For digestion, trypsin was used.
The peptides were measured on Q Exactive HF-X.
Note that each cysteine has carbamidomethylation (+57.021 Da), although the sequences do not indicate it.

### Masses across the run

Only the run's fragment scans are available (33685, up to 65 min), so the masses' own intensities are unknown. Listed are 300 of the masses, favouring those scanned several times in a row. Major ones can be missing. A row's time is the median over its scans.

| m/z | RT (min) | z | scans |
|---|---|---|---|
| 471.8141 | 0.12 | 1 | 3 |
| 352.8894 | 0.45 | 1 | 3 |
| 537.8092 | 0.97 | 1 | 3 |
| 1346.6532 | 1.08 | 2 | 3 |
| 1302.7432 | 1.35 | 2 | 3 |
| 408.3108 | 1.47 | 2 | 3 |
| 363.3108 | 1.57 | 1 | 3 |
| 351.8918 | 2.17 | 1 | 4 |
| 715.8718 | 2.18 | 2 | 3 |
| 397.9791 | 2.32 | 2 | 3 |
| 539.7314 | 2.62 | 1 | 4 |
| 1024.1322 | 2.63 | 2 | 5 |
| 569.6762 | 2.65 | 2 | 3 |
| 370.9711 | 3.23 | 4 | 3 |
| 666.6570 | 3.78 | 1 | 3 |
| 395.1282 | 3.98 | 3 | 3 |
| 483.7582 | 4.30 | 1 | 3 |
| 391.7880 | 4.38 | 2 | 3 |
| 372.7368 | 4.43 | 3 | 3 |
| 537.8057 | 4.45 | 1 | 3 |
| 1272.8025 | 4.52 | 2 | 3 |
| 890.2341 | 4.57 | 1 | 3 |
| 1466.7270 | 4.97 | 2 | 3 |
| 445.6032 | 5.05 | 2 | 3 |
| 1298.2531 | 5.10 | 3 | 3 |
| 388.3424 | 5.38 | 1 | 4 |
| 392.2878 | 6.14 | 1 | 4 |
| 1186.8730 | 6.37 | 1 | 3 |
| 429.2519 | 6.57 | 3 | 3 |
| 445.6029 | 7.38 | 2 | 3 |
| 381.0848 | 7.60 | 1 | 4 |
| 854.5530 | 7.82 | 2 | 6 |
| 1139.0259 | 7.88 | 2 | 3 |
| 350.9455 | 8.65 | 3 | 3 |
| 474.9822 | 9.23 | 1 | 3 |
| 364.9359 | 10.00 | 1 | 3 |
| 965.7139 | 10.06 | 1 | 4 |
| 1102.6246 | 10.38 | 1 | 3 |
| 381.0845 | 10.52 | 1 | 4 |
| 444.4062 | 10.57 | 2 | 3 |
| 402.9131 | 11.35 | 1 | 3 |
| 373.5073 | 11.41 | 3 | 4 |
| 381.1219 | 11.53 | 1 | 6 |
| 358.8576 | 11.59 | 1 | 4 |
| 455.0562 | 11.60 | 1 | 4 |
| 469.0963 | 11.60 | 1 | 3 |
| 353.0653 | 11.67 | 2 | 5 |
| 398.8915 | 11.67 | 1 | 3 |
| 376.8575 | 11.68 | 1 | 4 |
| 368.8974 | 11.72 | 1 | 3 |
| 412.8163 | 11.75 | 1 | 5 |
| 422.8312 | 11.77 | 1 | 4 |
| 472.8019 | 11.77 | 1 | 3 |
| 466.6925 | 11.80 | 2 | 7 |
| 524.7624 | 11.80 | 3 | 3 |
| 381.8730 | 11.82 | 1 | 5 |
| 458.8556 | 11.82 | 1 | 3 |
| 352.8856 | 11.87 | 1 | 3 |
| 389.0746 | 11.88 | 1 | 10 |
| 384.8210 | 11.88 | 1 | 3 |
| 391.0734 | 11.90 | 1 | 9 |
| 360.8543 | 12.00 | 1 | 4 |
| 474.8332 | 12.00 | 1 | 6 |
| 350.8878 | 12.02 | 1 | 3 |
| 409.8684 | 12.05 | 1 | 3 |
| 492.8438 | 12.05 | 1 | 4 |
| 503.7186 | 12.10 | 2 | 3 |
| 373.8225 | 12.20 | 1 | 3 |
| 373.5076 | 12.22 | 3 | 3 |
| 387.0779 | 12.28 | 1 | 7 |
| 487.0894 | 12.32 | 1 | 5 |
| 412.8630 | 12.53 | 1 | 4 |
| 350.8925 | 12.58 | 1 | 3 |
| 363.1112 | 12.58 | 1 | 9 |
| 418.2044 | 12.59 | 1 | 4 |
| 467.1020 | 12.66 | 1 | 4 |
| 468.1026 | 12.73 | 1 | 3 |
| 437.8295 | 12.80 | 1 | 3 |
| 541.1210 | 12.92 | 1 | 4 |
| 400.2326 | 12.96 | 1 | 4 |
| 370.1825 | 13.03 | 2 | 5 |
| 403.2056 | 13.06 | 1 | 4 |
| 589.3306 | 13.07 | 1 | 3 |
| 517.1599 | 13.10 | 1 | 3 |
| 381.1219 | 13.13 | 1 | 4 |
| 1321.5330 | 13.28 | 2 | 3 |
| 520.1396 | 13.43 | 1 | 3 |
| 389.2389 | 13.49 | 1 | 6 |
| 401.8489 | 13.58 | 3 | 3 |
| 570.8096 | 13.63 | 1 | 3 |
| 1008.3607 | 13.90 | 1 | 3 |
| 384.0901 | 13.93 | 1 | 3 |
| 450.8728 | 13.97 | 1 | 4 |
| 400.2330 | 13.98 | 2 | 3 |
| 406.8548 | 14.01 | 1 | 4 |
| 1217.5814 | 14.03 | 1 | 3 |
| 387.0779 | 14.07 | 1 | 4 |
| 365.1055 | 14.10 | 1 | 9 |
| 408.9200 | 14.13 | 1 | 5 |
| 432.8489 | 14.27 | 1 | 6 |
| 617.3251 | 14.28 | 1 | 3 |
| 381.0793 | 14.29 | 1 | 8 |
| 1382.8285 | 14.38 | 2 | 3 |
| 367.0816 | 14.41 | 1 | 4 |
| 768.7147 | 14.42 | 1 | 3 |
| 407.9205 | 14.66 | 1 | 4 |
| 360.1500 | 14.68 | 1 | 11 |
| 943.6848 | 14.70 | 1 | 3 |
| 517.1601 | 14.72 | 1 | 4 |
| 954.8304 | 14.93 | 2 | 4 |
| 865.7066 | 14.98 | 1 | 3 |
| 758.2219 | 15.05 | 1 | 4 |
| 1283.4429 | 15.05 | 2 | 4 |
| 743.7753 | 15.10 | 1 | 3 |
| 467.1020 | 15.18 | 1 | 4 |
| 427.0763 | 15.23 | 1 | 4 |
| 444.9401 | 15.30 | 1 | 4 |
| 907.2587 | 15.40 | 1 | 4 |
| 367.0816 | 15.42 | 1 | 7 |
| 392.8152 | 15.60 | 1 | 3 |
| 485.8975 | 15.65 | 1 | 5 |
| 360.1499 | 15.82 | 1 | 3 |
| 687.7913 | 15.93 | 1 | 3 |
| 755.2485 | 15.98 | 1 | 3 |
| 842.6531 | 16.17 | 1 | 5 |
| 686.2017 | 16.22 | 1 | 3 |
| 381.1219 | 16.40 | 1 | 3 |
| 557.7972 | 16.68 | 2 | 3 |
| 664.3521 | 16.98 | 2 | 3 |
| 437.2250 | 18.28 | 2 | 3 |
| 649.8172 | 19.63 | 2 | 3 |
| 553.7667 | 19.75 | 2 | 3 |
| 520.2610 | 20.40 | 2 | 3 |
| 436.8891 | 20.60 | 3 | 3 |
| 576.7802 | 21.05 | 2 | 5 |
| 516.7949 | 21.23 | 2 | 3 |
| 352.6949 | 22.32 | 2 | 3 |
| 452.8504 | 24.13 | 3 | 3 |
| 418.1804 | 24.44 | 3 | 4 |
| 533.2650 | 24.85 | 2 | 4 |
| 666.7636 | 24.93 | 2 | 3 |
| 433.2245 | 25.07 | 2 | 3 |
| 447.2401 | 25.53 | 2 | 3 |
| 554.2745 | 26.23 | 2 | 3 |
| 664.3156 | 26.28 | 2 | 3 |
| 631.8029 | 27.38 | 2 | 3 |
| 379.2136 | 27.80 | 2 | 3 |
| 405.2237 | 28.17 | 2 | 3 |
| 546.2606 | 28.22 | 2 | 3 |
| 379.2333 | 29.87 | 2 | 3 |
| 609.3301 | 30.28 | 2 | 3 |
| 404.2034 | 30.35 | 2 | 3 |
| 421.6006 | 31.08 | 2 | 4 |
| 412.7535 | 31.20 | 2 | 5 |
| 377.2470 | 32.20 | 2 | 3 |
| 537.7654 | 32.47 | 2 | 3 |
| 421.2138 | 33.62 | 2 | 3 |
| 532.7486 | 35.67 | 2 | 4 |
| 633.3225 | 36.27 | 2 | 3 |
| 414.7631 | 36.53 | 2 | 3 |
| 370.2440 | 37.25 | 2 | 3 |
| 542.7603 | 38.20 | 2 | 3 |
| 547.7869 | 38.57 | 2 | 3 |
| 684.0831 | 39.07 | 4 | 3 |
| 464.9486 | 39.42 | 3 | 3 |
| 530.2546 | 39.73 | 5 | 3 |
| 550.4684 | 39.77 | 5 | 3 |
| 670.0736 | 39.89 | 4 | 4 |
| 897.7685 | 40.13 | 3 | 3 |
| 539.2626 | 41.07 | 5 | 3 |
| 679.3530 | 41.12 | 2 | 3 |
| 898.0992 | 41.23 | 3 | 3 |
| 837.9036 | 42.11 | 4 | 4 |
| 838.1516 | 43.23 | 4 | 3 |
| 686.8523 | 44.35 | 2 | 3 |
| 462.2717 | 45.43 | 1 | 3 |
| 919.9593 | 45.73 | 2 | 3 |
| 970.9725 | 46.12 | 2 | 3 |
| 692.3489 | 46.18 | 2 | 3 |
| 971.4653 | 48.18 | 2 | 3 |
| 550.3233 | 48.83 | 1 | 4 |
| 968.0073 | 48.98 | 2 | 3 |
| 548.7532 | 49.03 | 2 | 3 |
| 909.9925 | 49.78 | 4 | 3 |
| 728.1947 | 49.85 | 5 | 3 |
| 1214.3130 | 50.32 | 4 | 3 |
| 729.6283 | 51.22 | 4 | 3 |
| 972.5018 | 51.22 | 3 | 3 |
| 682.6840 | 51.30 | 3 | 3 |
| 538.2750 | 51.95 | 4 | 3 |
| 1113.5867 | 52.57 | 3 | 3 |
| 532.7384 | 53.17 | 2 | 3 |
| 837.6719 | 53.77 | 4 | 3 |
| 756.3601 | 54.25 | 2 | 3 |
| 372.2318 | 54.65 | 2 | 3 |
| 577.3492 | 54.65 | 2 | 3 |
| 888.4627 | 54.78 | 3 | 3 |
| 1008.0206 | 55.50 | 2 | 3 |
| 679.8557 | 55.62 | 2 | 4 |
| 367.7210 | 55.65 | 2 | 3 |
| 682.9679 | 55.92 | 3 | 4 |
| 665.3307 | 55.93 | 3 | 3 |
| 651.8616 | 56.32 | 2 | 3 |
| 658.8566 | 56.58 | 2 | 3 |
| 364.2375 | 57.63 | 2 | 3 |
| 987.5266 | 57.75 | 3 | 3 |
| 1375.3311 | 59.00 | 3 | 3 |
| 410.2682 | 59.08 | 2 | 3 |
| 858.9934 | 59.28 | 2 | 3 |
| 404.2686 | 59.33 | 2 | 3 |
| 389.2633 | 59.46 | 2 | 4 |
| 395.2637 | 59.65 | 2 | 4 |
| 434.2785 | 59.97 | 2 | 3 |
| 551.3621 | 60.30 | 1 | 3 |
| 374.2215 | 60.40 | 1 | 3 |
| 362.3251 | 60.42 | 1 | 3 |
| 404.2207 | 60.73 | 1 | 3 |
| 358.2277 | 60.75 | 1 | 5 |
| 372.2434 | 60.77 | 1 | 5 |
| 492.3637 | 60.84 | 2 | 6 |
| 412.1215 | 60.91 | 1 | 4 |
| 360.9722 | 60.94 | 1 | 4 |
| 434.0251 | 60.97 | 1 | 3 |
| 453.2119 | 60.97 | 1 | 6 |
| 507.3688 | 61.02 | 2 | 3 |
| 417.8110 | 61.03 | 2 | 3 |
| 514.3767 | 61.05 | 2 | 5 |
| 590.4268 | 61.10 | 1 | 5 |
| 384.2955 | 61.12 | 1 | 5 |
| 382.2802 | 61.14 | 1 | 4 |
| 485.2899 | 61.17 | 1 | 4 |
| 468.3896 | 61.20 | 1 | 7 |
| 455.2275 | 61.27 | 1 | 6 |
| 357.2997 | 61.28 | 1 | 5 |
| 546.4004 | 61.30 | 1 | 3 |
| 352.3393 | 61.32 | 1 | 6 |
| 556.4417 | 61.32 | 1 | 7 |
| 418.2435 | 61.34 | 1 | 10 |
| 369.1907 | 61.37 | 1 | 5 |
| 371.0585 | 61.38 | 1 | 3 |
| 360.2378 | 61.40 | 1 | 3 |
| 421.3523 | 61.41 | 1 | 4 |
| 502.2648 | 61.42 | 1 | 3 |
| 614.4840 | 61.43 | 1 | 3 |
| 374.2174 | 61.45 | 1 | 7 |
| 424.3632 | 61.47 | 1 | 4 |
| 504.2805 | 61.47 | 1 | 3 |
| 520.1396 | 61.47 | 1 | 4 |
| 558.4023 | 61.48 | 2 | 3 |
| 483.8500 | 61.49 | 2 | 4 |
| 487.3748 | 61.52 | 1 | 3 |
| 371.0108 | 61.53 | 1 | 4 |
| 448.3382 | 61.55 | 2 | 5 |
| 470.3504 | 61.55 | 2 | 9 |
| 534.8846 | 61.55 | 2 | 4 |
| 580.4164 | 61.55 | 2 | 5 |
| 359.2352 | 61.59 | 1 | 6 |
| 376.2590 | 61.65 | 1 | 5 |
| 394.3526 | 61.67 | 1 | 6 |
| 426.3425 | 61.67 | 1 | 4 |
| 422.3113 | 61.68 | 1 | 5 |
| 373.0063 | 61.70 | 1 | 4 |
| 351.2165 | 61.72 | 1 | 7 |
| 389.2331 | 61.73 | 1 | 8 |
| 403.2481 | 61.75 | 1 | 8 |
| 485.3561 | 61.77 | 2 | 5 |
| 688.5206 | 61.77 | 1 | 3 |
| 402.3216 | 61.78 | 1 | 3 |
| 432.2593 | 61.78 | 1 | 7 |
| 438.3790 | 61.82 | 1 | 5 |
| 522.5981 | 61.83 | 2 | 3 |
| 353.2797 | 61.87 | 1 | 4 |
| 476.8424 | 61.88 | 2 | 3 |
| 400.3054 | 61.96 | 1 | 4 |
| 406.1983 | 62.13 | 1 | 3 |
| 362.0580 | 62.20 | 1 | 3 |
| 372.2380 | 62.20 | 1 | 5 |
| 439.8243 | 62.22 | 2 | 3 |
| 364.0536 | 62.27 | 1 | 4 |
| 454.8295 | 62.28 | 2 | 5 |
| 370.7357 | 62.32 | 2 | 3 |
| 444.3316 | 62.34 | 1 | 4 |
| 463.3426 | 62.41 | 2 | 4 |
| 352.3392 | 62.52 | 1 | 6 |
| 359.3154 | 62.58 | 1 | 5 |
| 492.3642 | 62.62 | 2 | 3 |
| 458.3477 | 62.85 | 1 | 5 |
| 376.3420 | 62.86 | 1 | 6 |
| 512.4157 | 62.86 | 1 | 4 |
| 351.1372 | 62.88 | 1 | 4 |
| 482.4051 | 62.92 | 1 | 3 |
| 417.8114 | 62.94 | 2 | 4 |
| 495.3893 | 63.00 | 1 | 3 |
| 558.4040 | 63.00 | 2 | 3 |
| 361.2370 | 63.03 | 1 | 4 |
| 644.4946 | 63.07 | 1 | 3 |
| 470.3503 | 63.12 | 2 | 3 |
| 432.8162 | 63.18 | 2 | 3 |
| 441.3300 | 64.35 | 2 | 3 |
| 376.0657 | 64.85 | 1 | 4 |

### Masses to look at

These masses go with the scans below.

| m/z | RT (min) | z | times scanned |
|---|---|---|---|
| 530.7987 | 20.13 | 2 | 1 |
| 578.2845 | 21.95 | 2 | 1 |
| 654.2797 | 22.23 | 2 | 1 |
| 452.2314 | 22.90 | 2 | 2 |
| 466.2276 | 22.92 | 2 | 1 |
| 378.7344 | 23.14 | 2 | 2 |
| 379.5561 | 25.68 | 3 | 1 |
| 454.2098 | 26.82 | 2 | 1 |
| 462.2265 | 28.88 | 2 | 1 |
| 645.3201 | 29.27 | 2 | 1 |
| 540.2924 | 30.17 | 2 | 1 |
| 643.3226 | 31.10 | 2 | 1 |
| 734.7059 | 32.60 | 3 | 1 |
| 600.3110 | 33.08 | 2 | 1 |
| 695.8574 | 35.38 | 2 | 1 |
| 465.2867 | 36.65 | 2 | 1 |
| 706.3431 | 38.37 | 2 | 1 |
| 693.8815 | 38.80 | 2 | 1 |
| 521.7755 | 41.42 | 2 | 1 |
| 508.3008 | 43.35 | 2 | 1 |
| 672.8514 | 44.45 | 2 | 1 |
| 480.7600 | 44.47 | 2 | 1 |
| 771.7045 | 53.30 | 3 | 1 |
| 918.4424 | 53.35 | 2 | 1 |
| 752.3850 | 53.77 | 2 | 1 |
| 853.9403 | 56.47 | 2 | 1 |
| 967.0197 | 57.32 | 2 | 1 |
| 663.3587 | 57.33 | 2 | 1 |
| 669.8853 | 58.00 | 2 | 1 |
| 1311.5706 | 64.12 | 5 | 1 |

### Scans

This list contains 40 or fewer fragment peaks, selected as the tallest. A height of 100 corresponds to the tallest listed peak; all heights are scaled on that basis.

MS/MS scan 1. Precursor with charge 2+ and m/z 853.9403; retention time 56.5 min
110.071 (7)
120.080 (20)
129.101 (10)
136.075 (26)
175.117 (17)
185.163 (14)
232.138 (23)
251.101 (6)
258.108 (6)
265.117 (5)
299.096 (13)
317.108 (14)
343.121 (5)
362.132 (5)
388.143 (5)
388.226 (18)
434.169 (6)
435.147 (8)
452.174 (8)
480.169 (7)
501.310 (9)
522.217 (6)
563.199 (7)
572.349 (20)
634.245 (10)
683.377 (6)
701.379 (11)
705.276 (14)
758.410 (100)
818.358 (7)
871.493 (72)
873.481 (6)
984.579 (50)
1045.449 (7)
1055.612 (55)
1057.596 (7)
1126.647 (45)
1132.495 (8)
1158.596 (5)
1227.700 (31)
Fragment matches:
| m/z | ion |
|---|---|
| 136.075 | imm. Y |
| 175.117 | y1+ |
| 232.138 | y2+ |
| 258.108 | int GEA |
| 265.117 | int YT |
| 299.096 | b4-H2O+ |
| 317.108 | b4+ |
| 388.226 | y4+ |
| 452.174 | a5+ |
| 480.169 | b5+ |
| 501.310 | y5+ |
| 563.199 | b6-H2O+ |
| 572.349 | y6+ |
| 634.245 | b7-H2O+ |
| 683.377 | y7-H2O+ |
| 705.276 | b8-H2O+ |
| 758.410 | y8+ |
| 818.358 | b9-H2O+ |
| 871.493 | y9+ |
| 984.579 | y10+ |
| 1055.612 | y11+ |
| 1126.647 | y12+ |
| 1227.700 | y13+ |
Possible sequences:
1) GGSDYTAALLGEALGVGR, 99%

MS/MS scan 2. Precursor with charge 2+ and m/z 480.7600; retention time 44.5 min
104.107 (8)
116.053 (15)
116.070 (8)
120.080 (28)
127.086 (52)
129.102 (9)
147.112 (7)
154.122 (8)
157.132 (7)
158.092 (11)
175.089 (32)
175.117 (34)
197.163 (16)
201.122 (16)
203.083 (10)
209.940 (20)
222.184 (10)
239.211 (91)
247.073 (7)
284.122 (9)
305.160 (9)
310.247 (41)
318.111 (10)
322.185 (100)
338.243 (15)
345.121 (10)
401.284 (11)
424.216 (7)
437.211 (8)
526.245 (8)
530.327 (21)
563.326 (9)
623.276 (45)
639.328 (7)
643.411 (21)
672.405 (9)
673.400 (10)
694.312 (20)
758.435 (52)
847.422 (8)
Fragment matches:
| m/z | ion |
|---|---|
| 158.092 | y1-NH3+ |
| 175.089 | a2+ |
| 175.117 | y1+ |
| 203.083 | b2+ |
| 318.111 | b3+ |
| 401.284 | y3+ |
| 530.327 | y4+ |
| 643.411 | y5+ |
| 758.435 | y6+ |
Possible sequences:
1) AMDIELLR, 90%

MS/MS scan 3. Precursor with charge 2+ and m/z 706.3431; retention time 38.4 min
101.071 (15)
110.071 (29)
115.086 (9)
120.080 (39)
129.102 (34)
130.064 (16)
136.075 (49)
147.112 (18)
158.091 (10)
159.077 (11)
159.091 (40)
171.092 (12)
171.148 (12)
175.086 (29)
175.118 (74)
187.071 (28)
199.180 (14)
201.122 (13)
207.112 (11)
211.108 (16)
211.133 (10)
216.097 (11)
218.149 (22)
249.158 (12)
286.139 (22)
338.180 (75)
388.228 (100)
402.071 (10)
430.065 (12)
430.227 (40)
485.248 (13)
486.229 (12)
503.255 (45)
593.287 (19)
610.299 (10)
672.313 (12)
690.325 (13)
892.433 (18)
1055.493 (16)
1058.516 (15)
Fragment matches:
| m/z | ion |
|---|---|
| 129.102 | y1-H2O+ |
| 136.075 | imm. Y |
| 147.112 | y1+ |
| 159.077 | a2+ |
| 187.071 | b2+ |
| 201.122 | y2-NH3+ |
| 218.149 | y2+ |
| 286.139 | b3+ |
| 430.227 | y4+ |
| 593.287 | y5+ |
| 892.433 | y8+ |
| 1055.493 | y9+ |
Possible sequences:
1) GEVAYGLEYPDAK, 99%

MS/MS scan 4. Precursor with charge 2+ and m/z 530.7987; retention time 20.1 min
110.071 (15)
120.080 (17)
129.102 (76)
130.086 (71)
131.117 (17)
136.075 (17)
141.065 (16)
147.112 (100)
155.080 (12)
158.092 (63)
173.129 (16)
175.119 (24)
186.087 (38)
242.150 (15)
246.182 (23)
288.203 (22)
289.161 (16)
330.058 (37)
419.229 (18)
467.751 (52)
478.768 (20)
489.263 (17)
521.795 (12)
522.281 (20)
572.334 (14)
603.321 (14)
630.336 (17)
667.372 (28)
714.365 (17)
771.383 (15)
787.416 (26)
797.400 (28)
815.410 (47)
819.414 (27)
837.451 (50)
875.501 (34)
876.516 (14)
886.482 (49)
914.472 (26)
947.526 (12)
Fragment matches:
| m/z | ion |
|---|---|
| 120.080 | imm. F |
| 129.102 | y1-H2O+ |
| 130.086 | y1-NH3+ |
| 147.112 | y1+ |
| 158.092 | a2+ |
| 186.087 | b2+ |
| 246.182 | y2+ |
| 489.263 | b4+ |
| 521.795 | prec-H2O++ |
| 522.281 | prec-NH3++ |
| 572.334 | y5+ |
| 714.365 | b6+ |
| 787.416 | a7+ |
| 797.400 | b7-H2O+ |
| 815.410 | b7+ |
| 875.501 | y7+ |
| 886.482 | a8+ |
| 914.472 | b8+ |
Possible sequences:
1) NAFRPQTVK, 95%

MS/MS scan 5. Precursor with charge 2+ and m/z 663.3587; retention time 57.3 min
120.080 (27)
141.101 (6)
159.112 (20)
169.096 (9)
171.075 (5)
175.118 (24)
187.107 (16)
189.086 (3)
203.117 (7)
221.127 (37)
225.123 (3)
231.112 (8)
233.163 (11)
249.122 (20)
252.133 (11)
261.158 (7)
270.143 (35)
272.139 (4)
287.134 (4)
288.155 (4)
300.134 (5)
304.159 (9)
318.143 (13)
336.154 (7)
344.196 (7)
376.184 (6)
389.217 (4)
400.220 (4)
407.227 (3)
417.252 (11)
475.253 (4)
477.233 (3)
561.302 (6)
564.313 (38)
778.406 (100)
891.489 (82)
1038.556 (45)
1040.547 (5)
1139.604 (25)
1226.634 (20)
Fragment matches:
| m/z | ion |
|---|---|
| 120.080 | imm. F |
| 159.112 | a2+ |
| 169.096 | b2-H2O+ |
| 171.075 | int ST-H2O |
| 175.118 | y1+ |
| 187.107 | b2+ |
| 189.086 | int ST |
| 221.127 | int TF-CO |
| 231.112 | int TF-H2O |
| 233.163 | int FL-CO |
| 249.122 | int TF |
| 261.158 | int FL |
| 270.143 | b3-H2O+ |
| 287.134 | y2-NH3+ |
| 288.155 | b3+ |
| 304.159 | y2+ |
| 318.143 | int STF-H2O |
| 336.154 | int STF |
| 376.184 | int FLD |
| 400.220 | y3-NH3+ |
| 475.253 | int FLDV |
| 477.233 | int TFLD |
| 561.302 | y9-H2O++ |
| 564.313 | y4+ |
| 778.406 | y6+ |
| 891.489 | y7+ |
| 1038.556 | y8+ |
| 1139.604 | y9+ |
| 1226.634 | y10+ |
Possible sequences:
1) VSTFLDVFIER, 99%

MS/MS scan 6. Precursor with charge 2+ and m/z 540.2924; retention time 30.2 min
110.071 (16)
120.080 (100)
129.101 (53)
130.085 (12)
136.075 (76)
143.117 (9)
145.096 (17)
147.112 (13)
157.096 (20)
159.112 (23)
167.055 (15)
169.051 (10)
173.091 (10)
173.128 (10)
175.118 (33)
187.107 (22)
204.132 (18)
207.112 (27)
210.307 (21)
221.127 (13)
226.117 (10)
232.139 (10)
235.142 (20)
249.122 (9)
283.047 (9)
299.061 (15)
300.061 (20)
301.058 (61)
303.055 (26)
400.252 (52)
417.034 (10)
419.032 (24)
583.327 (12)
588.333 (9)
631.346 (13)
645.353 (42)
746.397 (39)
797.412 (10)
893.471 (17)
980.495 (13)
Fragment matches:
| m/z | ion |
|---|---|
| 120.080 | imm. F |
| 129.101 | y1-H2O+ |
| 130.085 | y1-NH3+ |
| 147.112 | y1+ |
| 159.112 | a2+ |
| 187.107 | b2+ |
| 204.132 | y2+ |
| 400.252 | y4+ |
| 588.333 | y6+ |
| 645.353 | y7+ |
| 746.397 | y8+ |
| 893.471 | y9+ |
| 980.495 | y10+ |
Possible sequences:
1) VSFTGSTPVGK, 99%

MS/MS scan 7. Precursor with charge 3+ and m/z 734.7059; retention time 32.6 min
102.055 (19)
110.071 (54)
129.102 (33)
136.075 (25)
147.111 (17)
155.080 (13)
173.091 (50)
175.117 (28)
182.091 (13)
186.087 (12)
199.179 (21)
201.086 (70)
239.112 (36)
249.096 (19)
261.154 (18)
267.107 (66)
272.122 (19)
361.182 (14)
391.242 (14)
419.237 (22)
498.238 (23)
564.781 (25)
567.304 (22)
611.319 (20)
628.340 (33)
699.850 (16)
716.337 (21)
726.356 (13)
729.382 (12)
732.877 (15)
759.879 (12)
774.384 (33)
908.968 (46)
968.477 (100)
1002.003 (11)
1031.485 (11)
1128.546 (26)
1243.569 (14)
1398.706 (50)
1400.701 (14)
Fragment matches:
| m/z | ion |
|---|---|
| 102.055 | imm. E |
| 110.071 | imm. H |
| 136.075 | imm. Y |
| 155.080 | int PG |
| 173.091 | a2+ |
| 175.117 | y1+ |
| 186.087 | int AN |
| 201.086 | b2+ |
| 272.122 | b3+ |
| 361.182 | y3+ |
| 419.237 | int PALH |
| 498.238 | y4+ |
| 611.319 | y5+ |
| 699.850 | y13++ |
| 774.384 | y6+ |
| 908.968 | y17++ |
| 1398.706 | y13+ |
Possible sequences:
1) AEANPALHPGQSAAIYLHGER, 90%

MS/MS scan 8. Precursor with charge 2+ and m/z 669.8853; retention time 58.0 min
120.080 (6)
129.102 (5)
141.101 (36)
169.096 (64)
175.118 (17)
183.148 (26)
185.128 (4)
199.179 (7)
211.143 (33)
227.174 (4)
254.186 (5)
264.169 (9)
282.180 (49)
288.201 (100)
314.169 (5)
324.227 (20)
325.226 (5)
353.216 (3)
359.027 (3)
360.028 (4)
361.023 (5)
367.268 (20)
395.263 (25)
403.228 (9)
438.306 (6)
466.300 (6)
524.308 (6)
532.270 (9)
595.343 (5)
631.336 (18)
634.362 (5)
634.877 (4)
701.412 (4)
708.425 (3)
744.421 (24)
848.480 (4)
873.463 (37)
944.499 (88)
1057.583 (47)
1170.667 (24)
Fragment matches:
| m/z | ion |
|---|---|
| 141.101 | a2+ |
| 169.096 | b2+ |
| 175.118 | y1+ |
| 183.148 | int PL-CO |
| 185.128 | int LA |
| 199.179 | int LL-CO |
| 211.143 | int PL |
| 227.174 | int LL |
| 254.186 | a3+ |
| 264.169 | b3-H2O+ |
| 282.180 | b3+ |
| 288.201 | y2+ |
| 314.169 | int LAE |
| 324.227 | int PLL |
| 367.268 | a4+ |
| 395.263 | b4+ |
| 403.228 | y3+ |
| 438.306 | a5+ |
| 466.300 | b5+ |
| 524.308 | int PLLAE |
| 532.270 | y4+ |
| 595.343 | b6+ |
| 631.336 | y5+ |
| 634.362 | y11++ |
| 708.425 | b7+ |
| 744.421 | y6+ |
| 873.463 | y7+ |
| 944.499 | y8+ |
| 1057.583 | y9+ |
| 1170.667 | y10+ |
Possible sequences:
1) APLLAELVEDIR, 99%

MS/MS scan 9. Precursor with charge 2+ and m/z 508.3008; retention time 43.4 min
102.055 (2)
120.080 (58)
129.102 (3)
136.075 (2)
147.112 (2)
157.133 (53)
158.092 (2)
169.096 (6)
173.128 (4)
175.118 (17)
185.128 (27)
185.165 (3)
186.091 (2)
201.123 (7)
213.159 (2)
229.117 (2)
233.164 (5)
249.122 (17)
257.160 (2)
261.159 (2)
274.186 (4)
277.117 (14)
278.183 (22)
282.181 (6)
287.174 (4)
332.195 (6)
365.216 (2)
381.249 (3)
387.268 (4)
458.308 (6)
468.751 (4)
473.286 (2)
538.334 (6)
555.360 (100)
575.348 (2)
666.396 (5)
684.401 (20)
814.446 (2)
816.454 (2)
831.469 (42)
Fragment matches:
| m/z | ion |
|---|---|
| 102.055 | imm. E |
| 120.080 | imm. F |
| 157.133 | a2+ |
| 158.092 | y1-NH3+ |
| 169.096 | int PA |
| 175.118 | y1+ |
| 185.128 | b2+ |
| 185.165 | int LV-CO |
| 213.159 | int LV |
| 233.164 | int LF-CO |
| 249.122 | int FE-CO |
| 257.160 | y2-NH3+ |
| 261.159 | int LF |
| 274.186 | y2+ |
| 277.117 | int FE |
| 278.183 | y5++ |
| 282.181 | int PAL |
| 332.195 | b3+ |
| 381.249 | int PALV |
| 387.268 | y3+ |
| 458.308 | y4+ |
| 538.334 | y5-NH3+ |
| 555.360 | y5+ |
| 666.396 | y6-H2O+ |
| 684.401 | y6+ |
| 814.446 | y7-NH3+ |
| 831.469 | y7+ |
Possible sequences:
1) ALFEPALVR, 99%

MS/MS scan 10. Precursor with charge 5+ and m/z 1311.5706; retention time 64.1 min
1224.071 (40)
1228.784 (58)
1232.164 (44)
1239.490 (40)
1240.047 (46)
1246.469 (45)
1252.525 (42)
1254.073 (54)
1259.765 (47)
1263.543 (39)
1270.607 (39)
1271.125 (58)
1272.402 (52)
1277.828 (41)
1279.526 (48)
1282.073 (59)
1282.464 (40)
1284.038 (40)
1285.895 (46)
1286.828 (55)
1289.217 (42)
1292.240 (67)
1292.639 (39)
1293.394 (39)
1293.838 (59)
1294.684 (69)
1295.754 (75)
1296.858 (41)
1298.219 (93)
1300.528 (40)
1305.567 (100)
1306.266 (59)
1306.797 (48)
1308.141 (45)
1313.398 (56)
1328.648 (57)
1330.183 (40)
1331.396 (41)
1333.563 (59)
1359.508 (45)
Fragment matches: nothing assigned
Possible sequences: none found

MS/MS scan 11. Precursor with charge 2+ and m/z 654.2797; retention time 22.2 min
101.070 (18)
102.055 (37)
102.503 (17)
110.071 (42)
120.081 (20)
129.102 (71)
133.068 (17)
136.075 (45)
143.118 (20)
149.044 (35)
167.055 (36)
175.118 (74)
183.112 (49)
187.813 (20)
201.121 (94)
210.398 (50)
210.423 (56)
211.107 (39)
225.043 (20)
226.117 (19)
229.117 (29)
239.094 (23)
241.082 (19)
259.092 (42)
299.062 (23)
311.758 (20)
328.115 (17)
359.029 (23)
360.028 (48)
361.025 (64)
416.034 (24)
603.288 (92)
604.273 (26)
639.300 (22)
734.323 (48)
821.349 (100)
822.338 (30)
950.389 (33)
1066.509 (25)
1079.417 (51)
Fragment matches:
| m/z | ion |
|---|---|
| 102.055 | a1+ |
| 175.118 | y1+ |
| 201.121 | a2+ |
| 211.107 | b2-H2O+ |
| 229.117 | b2+ |
| 603.288 | y6+ |
| 734.323 | y7+ |
| 821.349 | y8+ |
| 950.389 | y9+ |
| 1079.417 | y10+ |
Possible sequences:
1) EVEESMGNAGER, 99%

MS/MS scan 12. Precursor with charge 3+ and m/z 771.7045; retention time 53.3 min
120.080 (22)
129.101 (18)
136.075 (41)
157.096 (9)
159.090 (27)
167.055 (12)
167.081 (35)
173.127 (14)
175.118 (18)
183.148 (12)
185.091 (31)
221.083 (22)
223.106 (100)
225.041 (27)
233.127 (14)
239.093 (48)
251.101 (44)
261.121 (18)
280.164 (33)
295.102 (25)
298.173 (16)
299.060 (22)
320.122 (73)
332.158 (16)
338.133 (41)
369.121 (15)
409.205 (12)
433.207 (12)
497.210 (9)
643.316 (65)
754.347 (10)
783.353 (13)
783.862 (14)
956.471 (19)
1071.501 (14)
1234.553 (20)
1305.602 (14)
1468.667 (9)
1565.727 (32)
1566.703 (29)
Fragment matches:
| m/z | ion |
|---|---|
| 120.080 | imm. F |
| 129.101 | y1-H2O+ |
| 136.075 | imm. Y |
| 157.096 | int PS-CO |
| 167.081 | int PS-H2O |
| 185.091 | int PS |
| 223.106 | a2+ |
| 233.127 | int PY-CO |
| 251.101 | b2+ |
| 261.121 | int PY |
| 280.164 | int SLP-H2O |
| 298.173 | int SLP |
| 320.122 | b3-H2O+ |
| 332.158 | int PYA |
| 338.133 | b3+ |
| 409.205 | y3+ |
| 433.207 | b4-H2O+ |
| 497.210 | int PHFD |
| 643.316 | y5+ |
| 754.347 | y6-H2O+ |
| 783.353 | y13++ |
| 956.471 | y8+ |
| 1071.501 | y9+ |
| 1234.553 | y10+ |
| 1305.602 | y11+ |
| 1468.667 | y12+ |
| 1565.727 | y13+ |
Possible sequences:
1) SYSLPSLPYAYDALEPHFDK, 99%

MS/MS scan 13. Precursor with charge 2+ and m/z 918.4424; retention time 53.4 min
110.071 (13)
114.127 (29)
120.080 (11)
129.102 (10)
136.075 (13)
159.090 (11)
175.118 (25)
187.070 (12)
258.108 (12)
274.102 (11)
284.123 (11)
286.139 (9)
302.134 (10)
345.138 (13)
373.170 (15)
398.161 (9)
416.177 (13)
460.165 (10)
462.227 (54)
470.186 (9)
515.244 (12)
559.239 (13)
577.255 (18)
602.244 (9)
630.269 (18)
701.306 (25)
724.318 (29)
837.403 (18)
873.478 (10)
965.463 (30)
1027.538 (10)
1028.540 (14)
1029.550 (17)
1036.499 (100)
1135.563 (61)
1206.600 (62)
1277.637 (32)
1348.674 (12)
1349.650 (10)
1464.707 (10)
Fragment matches:
| m/z | ion |
|---|---|
| 120.080 | imm. F |
| 175.118 | y1+ |
| 187.070 | b2+ |
| 258.108 | int DAA |
| 274.102 | int SDA |
| 284.123 | int DVS-H2O |
| 286.139 | b3+ |
| 302.134 | int DVS |
| 345.138 | int SDAA |
| 373.170 | b4+ |
| 462.227 | y4+ |
| 470.186 | b5-H2O+ |
| 559.239 | b6+ |
| 577.255 | y5+ |
| 630.269 | b7+ |
| 701.306 | b8+ |
| 724.318 | y6+ |
| 837.403 | y7+ |
| 965.463 | y8+ |
| 1036.499 | y9+ |
| 1135.563 | y10+ |
| 1206.600 | y11+ |
| 1277.637 | y12+ |
| 1348.674 | y13+ |
Possible sequences:
1) ADVSDAAAVAQLFDSAER, 99%

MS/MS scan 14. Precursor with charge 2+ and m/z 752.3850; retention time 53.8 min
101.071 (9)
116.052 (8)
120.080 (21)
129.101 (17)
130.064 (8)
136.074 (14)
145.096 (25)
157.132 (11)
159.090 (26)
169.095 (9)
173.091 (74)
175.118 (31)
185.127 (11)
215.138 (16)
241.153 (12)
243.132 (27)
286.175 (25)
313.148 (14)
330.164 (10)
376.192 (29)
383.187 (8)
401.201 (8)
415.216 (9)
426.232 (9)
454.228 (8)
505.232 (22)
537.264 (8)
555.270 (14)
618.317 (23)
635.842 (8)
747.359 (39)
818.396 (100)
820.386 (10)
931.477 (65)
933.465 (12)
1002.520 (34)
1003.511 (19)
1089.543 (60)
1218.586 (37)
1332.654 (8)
Fragment matches:
| m/z | ion |
|---|---|
| 145.096 | a2+ |
| 157.132 | int AL-CO |
| 173.091 | b2+ |
| 175.118 | y1+ |
| 185.127 | int AL |
| 215.138 | int LE-CO |
| 243.132 | int LE |
| 286.175 | b3+ |
| 330.164 | int LES |
| 376.192 | y4+ |
| 401.201 | int ALES |
| 415.216 | b4+ |
| 505.232 | y5+ |
| 555.270 | b6-H2O+ |
| 618.317 | y6+ |
| 747.359 | y7+ |
| 818.396 | y8+ |
| 931.477 | y9+ |
| 1002.520 | y10+ |
| 1089.543 | y11+ |
| 1218.586 | y12+ |
Possible sequences:
1) TALESAIAELEGGSR, 99%

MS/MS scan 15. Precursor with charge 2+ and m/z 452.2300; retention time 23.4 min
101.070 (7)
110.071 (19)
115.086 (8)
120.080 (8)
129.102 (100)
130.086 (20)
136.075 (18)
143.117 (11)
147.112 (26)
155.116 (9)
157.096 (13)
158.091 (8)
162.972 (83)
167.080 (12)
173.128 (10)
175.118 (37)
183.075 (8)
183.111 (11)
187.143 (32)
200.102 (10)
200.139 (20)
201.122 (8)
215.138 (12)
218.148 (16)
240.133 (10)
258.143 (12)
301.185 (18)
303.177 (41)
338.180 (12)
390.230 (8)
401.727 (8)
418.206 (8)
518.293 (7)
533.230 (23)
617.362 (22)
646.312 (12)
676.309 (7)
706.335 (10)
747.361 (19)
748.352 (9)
Fragment matches:
| m/z | ion |
|---|---|
| 101.070 | imm. Q |
| 129.102 | a2+ |
| 157.096 | b2+ |
| 158.091 | y1-NH3+ |
| 175.118 | y1+ |
| 240.133 | b3-H2O+ |
| 258.143 | b3+ |
| 303.177 | y2+ |
| 418.206 | y3+ |
| 533.230 | y4+ |
| 646.312 | y5+ |
| 747.361 | y6+ |
Possible sequences:
1) GVTLDDQR, 99%

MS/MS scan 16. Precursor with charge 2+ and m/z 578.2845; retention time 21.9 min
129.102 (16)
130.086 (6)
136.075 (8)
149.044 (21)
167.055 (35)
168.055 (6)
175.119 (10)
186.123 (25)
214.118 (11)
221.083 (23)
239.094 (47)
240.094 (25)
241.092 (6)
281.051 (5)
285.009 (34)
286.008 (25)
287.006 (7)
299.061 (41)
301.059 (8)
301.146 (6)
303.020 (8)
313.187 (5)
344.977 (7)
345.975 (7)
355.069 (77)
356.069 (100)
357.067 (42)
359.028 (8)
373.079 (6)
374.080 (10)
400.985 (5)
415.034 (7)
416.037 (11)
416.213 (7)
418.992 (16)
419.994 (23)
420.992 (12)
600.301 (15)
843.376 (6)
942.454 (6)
Fragment matches:
| m/z | ion |
|---|---|
| 129.102 | y1-H2O+ |
| 130.086 | y1-NH3+ |
| 186.123 | a2+ |
| 214.118 | b2+ |
| 301.146 | y3-H2O+ |
| 313.187 | b3+ |
| 416.213 | y4+ |
| 600.301 | y6+ |
| 843.376 | y9+ |
| 942.454 | y10+ |
Possible sequences:
1) NVVAGDPSPDGK, 70%

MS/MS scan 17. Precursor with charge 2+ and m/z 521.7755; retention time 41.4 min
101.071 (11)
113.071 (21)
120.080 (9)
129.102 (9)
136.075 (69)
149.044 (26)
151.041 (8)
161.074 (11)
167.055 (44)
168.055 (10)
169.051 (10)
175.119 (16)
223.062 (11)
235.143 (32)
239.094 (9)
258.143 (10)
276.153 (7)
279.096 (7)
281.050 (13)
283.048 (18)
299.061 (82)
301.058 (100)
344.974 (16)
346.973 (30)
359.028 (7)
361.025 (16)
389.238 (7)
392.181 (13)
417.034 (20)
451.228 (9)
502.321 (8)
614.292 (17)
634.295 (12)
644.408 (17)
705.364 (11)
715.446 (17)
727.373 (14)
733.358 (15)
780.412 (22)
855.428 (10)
Fragment matches:
| m/z | ion |
|---|---|
| 129.102 | y1-H2O+ |
| 136.075 | imm. Y |
| 235.143 | a2+ |
| 258.143 | y2-H2O+ |
| 276.153 | y2+ |
| 389.238 | y3+ |
| 502.321 | y4+ |
| 780.412 | y6+ |
Possible sequences:
1) VYYDLLEK, 99%

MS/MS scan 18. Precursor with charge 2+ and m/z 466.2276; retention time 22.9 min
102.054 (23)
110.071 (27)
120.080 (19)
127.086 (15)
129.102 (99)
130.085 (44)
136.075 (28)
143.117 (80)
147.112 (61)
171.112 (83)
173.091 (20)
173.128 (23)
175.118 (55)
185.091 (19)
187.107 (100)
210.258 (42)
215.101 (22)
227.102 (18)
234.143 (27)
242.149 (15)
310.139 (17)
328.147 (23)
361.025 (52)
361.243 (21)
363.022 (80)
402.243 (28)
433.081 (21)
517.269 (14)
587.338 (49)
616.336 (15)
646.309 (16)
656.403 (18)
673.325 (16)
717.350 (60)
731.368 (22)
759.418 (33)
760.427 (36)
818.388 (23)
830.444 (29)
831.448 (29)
Fragment matches:
| m/z | ion |
|---|---|
| 102.054 | imm. E |
| 175.118 | y1+ |
| 187.107 | a2+ |
| 215.101 | b2+ |
| 402.243 | y3+ |
| 517.269 | y4+ |
| 646.309 | y5+ |
| 717.350 | y6+ |
Possible sequences:
1) DVAEDVQR, 98%
Likely also present: VAATPETIK/2 at m/z 465.27, with y1+ 147.112, b2+ 171.112, b3+ 242.149, y3+ 361.243, y5+ 587.338, y7+ 759.418

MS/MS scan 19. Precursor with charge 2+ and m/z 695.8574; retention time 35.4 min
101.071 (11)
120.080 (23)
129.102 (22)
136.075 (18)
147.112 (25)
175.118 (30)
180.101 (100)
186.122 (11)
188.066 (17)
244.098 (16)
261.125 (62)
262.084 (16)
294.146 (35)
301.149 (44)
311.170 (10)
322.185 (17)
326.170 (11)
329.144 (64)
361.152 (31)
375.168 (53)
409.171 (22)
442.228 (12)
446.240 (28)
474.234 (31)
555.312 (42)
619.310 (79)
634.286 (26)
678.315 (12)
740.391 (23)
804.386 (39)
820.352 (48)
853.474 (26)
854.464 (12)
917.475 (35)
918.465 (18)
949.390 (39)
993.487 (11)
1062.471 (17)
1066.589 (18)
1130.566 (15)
Fragment matches:
| m/z | ion |
|---|---|
| 101.071 | imm. Q |
| 129.102 | y1-H2O+ |
| 147.112 | y1+ |
| 261.125 | b2+ |
| 294.146 | y2+ |
| 311.170 | b3-CH4SO+ |
| 326.170 | int PID |
| 361.152 | int M[+15.9949]NV |
| 375.168 | b3+ |
| 409.171 | y3+ |
| 446.240 | a4+ |
| 474.234 | b4+ |
| 555.312 | y5-CH4SO+ |
| 619.310 | y5+ |
| 740.391 | y7-CH4SO+ |
| 804.386 | y7+ |
| 853.474 | y8-CH4SO+ |
| 917.475 | y8+ |
| 1130.566 | y10+ |
Possible sequences:
1) IM[+15.9949]NVLGQPIDM[+15.9949]K, 99%

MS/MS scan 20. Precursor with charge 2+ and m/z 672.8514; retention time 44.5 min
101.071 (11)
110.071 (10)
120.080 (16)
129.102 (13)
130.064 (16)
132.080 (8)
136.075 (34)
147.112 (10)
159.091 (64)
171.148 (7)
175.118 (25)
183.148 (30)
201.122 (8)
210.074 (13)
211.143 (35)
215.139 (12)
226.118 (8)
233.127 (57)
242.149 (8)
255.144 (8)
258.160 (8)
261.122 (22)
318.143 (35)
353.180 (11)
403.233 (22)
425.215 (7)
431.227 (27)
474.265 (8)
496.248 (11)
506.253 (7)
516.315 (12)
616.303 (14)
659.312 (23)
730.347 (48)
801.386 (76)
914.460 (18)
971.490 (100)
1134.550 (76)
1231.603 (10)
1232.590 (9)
Fragment matches:
| m/z | ion |
|---|---|
| 136.075 | imm. Y |
| 175.118 | y1+ |
| 183.148 | a2+ |
| 211.143 | b2+ |
| 233.127 | int PY-CO |
| 242.149 | int GLA |
| 261.122 | int PY |
| 318.143 | int PYG |
| 403.233 | a4+ |
| 425.215 | y3+ |
| 431.227 | b4+ |
| 496.248 | y4+ |
| 616.303 | y11++ |
| 659.312 | y5+ |
| 730.347 | y6+ |
| 801.386 | y7+ |
| 914.460 | y8+ |
| 971.490 | y9+ |
| 1134.550 | y10+ |
| 1231.603 | y11+ |
Possible sequences:
1) LPYGLAAYAYSR, 99%

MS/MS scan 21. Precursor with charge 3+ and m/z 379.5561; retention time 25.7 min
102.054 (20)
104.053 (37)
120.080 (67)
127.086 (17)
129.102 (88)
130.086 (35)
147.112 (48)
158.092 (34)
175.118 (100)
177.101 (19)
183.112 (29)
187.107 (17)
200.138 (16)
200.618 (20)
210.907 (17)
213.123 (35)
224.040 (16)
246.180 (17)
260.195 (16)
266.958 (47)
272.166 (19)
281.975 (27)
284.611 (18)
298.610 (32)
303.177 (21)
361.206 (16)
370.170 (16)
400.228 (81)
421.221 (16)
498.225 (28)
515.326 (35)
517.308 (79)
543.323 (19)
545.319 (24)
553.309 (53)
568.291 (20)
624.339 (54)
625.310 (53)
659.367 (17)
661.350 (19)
Fragment matches:
| m/z | ion |
|---|---|
| 158.092 | y1-NH3+ |
| 175.118 | y1+ |
| 200.618 | y4++ |
| 303.177 | y3+ |
| 400.228 | y4+ |
| 553.309 | b5+ |
| 624.339 | b6+ |
Possible sequences:
1) IARPDALPGAR, 99%

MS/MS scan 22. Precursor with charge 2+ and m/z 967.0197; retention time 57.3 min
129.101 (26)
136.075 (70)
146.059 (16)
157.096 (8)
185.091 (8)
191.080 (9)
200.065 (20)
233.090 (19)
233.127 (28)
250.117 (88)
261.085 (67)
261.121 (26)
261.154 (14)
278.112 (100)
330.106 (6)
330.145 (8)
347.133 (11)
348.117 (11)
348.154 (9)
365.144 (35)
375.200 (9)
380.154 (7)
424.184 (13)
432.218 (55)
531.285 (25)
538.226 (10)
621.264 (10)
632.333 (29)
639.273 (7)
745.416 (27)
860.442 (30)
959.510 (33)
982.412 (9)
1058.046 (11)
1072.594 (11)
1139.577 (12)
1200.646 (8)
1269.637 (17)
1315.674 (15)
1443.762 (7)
Fragment matches: nothing assigned
Possible sequences: none found

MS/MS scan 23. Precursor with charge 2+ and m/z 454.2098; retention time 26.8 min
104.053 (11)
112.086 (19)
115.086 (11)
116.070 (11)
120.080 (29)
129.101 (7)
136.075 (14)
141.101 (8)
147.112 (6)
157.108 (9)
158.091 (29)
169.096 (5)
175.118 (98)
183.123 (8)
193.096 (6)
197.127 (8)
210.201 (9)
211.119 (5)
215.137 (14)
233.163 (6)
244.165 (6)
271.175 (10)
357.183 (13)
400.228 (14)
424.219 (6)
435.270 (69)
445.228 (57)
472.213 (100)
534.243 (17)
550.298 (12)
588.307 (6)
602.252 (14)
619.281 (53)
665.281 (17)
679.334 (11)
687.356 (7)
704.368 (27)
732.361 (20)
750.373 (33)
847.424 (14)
Fragment matches:
| m/z | ion |
|---|---|
| 104.053 | imm. M |
| 112.086 | imm. R-NH3 |
| 157.108 | y1-H2O+ |
| 158.091 | y1-NH3+ |
| 175.118 | y1+ |
| 215.137 | a2+ |
| 534.243 | y4+ |
| 602.252 | b5+ |
| 665.281 | y5+ |
Possible sequences:
1) ELMNNMR, 95%
Likely also present: RAEDFLR/2 at m/z 453.74, with y3+ 435.270, b4+ 472.213, y4+ 550.298, b5+ 619.281, y6+ 750.373

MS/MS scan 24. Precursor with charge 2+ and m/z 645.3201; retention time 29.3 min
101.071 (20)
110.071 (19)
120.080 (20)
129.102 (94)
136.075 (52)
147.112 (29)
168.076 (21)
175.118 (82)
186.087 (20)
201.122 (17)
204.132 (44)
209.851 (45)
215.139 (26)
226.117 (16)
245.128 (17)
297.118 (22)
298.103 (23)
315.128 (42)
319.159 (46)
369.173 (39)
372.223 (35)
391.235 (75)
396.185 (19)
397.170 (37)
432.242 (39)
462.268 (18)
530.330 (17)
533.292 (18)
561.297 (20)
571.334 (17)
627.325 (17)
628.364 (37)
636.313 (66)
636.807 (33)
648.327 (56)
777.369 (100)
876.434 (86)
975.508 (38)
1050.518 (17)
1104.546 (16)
Fragment matches:
| m/z | ion |
|---|---|
| 101.071 | a1+ |
| 168.076 | b2-H2O+ |
| 175.118 | y1+ |
| 186.087 | b2+ |
| 215.139 | int LT |
| 297.118 | b3-H2O+ |
| 298.103 | b3-NH3+ |
| 315.128 | b3+ |
| 396.185 | b4-H2O+ |
| 397.170 | b4-NH3+ |
| 561.297 | y5+ |
| 636.313 | prec-H2O++ |
| 636.807 | prec-NH3++ |
| 648.327 | y6+ |
| 777.369 | y7+ |
| 876.434 | y8+ |
| 975.508 | y9+ |
| 1104.546 | y10+ |
Possible sequences:
1) QGEVVESGLTDR, 99%

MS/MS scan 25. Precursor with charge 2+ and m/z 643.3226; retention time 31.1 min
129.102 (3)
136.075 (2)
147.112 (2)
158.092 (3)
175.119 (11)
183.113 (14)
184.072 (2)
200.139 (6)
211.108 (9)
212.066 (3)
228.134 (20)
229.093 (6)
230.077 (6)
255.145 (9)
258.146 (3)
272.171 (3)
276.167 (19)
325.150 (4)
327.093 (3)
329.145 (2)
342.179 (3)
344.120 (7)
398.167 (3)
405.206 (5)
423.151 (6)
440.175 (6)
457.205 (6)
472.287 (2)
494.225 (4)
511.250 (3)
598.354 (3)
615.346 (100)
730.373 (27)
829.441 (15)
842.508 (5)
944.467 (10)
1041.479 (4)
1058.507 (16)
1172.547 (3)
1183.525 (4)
Fragment matches:
| m/z | ion |
|---|---|
| 158.092 | y1-NH3+ |
| 175.119 | y1+ |
| 200.139 | a2+ |
| 211.108 | b2-NH3+ |
| 228.134 | b2+ |
| 229.093 | int NN |
| 230.077 | int ND |
| 276.167 | y2+ |
| 325.150 | b3-NH3+ |
| 329.145 | int NDV |
| 342.179 | b3+ |
| 344.120 | int NND |
| 405.206 | y3+ |
| 440.175 | b4-NH3+ |
| 457.205 | b4+ |
| 615.346 | y5+ |
| 730.373 | y6+ |
| 829.441 | y7+ |
| 944.467 | y8+ |
| 1041.479 | y9-NH3+ |
| 1058.507 | y9+ |
| 1172.547 | y10+ |
Possible sequences:
1) LNNDVDPIETR, 99%

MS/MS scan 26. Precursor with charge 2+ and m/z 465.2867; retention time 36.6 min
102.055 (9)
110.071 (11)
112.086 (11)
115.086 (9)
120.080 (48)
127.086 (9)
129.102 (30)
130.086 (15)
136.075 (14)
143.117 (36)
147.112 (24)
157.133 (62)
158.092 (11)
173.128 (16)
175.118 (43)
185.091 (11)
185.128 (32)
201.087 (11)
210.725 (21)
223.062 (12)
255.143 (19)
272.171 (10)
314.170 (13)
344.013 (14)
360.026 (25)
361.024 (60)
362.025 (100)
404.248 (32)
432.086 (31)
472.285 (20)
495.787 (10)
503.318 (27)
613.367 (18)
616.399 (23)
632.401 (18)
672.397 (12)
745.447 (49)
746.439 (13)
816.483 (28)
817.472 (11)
Fragment matches:
| m/z | ion |
|---|---|
| 102.055 | imm. E |
| 129.102 | y1-H2O+ |
| 130.086 | y1-NH3+ |
| 147.112 | y1+ |
| 157.133 | a2+ |
| 185.128 | b2+ |
| 314.170 | b3+ |
| 404.248 | y3+ |
| 503.318 | y4+ |
| 616.399 | y5+ |
| 745.447 | y6+ |
| 816.483 | y7+ |
Possible sequences:
1) IAELVKEK, 90%

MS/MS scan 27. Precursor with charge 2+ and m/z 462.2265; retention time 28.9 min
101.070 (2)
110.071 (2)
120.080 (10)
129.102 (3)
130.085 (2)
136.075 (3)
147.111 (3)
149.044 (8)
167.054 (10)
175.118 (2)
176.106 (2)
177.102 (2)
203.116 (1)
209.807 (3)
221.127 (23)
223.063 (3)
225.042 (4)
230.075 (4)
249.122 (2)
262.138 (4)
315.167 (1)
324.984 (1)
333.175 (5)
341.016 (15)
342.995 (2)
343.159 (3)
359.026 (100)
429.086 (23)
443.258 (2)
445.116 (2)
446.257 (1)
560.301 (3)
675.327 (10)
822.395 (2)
Fragment matches:
| m/z | ion |
|---|---|
| 120.080 | imm. F |
| 129.102 | y1-H2O+ |
| 130.085 | y1-NH3+ |
| 147.111 | y1+ |
| 221.127 | a2+ |
| 249.122 | b2+ |
| 262.138 | y2+ |
| 315.167 | y3-H2O+ |
| 333.175 | y3+ |
| 343.159 | int DNL |
| 446.257 | y4+ |
| 560.301 | y5+ |
| 675.327 | y6+ |
| 822.395 | y7+ |
Possible sequences:
1) TFDNLADK, 99%

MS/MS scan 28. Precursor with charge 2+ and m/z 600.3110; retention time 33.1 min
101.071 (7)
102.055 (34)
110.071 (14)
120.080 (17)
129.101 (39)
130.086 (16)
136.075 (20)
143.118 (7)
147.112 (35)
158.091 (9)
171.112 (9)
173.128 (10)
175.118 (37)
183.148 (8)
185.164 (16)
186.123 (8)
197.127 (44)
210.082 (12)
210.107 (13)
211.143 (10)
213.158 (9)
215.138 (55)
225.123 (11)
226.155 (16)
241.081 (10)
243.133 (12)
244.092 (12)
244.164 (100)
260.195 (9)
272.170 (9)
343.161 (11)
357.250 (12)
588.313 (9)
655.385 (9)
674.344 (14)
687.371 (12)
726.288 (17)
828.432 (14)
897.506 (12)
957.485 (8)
Fragment matches:
| m/z | ion |
|---|---|
| 102.055 | a1+ |
| 129.101 | y1-H2O+ |
| 130.086 | y1-NH3+ |
| 147.112 | y1+ |
| 183.148 | int IP-CO |
| 185.164 | int VI-CO |
| 211.143 | int IP |
| 213.158 | int VI |
| 215.138 | a2+ |
| 225.123 | b2-H2O+ |
| 226.155 | y2-H2O+ |
| 243.133 | b2+ |
| 244.092 | int EN |
| 244.164 | y2+ |
| 343.161 | int NEV |
| 357.250 | y3+ |
| 726.288 | b6-H2O+ |
| 957.485 | y8+ |
Possible sequences:
1) ELEENEVIPK, 99%

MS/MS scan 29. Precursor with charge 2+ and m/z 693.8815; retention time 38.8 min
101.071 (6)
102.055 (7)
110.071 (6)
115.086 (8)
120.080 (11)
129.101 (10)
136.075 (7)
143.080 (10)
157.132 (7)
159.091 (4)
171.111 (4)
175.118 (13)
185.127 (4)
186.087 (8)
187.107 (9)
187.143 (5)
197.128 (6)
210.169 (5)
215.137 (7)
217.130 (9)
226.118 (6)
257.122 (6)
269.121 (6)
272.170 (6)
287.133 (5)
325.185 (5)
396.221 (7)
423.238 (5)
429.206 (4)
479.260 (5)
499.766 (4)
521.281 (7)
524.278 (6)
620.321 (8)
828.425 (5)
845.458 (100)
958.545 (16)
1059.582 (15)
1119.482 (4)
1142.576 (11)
Fragment matches:
| m/z | ion |
|---|---|
| 101.071 | imm. Q |
| 115.086 | a2+ |
| 120.080 | imm. F |
| 143.080 | b2+ |
| 171.111 | int VA |
| 175.118 | y1+ |
| 186.087 | int GQ |
| 187.143 | int TL-CO |
| 197.128 | int TL-H2O |
| 215.137 | int TL |
| 226.118 | int PQ |
| 257.122 | int AGQ |
| 269.121 | int GQT-H2O |
| 287.133 | int GQT |
| 325.185 | int PQV |
| 396.221 | int PQVA |
| 423.238 | y7++ |
| 429.206 | b5+ |
| 521.281 | y4+ |
| 524.278 | b6-H2O+ |
| 828.425 | y7-NH3+ |
| 845.458 | y7+ |
| 958.545 | y8+ |
| 1059.582 | y9+ |
Possible sequences:
1) AAGQTLPQVAQFR, 99%

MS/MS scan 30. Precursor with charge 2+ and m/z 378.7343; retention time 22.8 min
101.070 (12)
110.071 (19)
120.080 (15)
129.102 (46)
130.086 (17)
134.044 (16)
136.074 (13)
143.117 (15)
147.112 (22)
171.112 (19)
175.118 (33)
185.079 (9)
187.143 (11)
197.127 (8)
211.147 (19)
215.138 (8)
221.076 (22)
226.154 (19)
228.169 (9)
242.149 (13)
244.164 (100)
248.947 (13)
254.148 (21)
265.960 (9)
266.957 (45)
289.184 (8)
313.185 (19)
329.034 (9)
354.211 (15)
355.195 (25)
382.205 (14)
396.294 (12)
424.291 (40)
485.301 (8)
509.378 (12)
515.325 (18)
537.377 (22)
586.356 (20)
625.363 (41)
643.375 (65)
Fragment matches:
| m/z | ion |
|---|---|
| 101.070 | imm. Q |
| 129.102 | y1-H2O+ |
| 130.086 | y1-NH3+ |
| 143.117 | a2+ |
| 147.112 | y1+ |
| 171.112 | b2+ |
| 187.143 | int TL-CO |
| 197.127 | int TL-H2O |
| 215.138 | int TL |
| 226.154 | y2-H2O+ |
| 242.149 | int LQ |
| 244.164 | y2+ |
| 254.148 | b3-H2O+ |
| 313.185 | y6-H2O++ |
| 354.211 | y3-H2O+ |
| 355.195 | y3-NH3+ |
| 485.301 | y4+ |
| 586.356 | y5+ |
| 625.363 | y6-H2O+ |
| 643.375 | y6+ |
Possible sequences:
1) LGTLQPK, 90%

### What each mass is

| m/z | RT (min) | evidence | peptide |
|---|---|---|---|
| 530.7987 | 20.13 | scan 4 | NAFRPQTVK |
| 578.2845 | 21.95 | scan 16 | NVVAGDPSPDGK (uncertain) |
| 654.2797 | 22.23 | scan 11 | EVEESMGNAGER |
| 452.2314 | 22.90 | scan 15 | GVTLDDQR |
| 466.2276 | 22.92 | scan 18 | DVAEDVQR |
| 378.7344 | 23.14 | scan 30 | LGTLQPK |
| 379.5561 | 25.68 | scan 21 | IARPDALPGAR |
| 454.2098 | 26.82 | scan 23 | ELMNNMR |
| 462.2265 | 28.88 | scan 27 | TFDNLADK |
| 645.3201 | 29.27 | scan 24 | QGEVVESGLTDR |
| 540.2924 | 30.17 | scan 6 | VSFTGSTPVGK |
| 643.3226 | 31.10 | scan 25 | LNNDVDPIETR |
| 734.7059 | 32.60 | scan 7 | AEANPALHPGQSAAIYLHGER |
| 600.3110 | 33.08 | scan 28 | ELEENEVIPK |
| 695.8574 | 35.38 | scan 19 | IM[+15.9949]NVLGQPIDM[+15.9949]K |
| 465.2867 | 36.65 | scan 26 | IAELVKEK |
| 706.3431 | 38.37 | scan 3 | GEVAYGLEYPDAK |
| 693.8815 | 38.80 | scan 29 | AAGQTLPQVAQFR |
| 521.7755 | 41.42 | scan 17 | VYYDLLEK |
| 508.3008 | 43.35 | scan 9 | ALFEPALVR |
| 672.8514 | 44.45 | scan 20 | LPYGLAAYAYSR |
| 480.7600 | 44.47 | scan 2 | AMDIELLR |
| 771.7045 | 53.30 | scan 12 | SYSLPSLPYAYDALEPHFDK |
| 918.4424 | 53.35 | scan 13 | ADVSDAAAVAQLFDSAER |
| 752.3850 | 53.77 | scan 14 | TALESAIAELEGGSR |
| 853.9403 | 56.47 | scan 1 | GGSDYTAALLGEALGVGR |
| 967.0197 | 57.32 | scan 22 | not assigned |
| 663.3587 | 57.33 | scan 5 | VSTFLDVFIER |
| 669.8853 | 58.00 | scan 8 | APLLAELVEDIR |
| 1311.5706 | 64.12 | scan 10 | not assigned |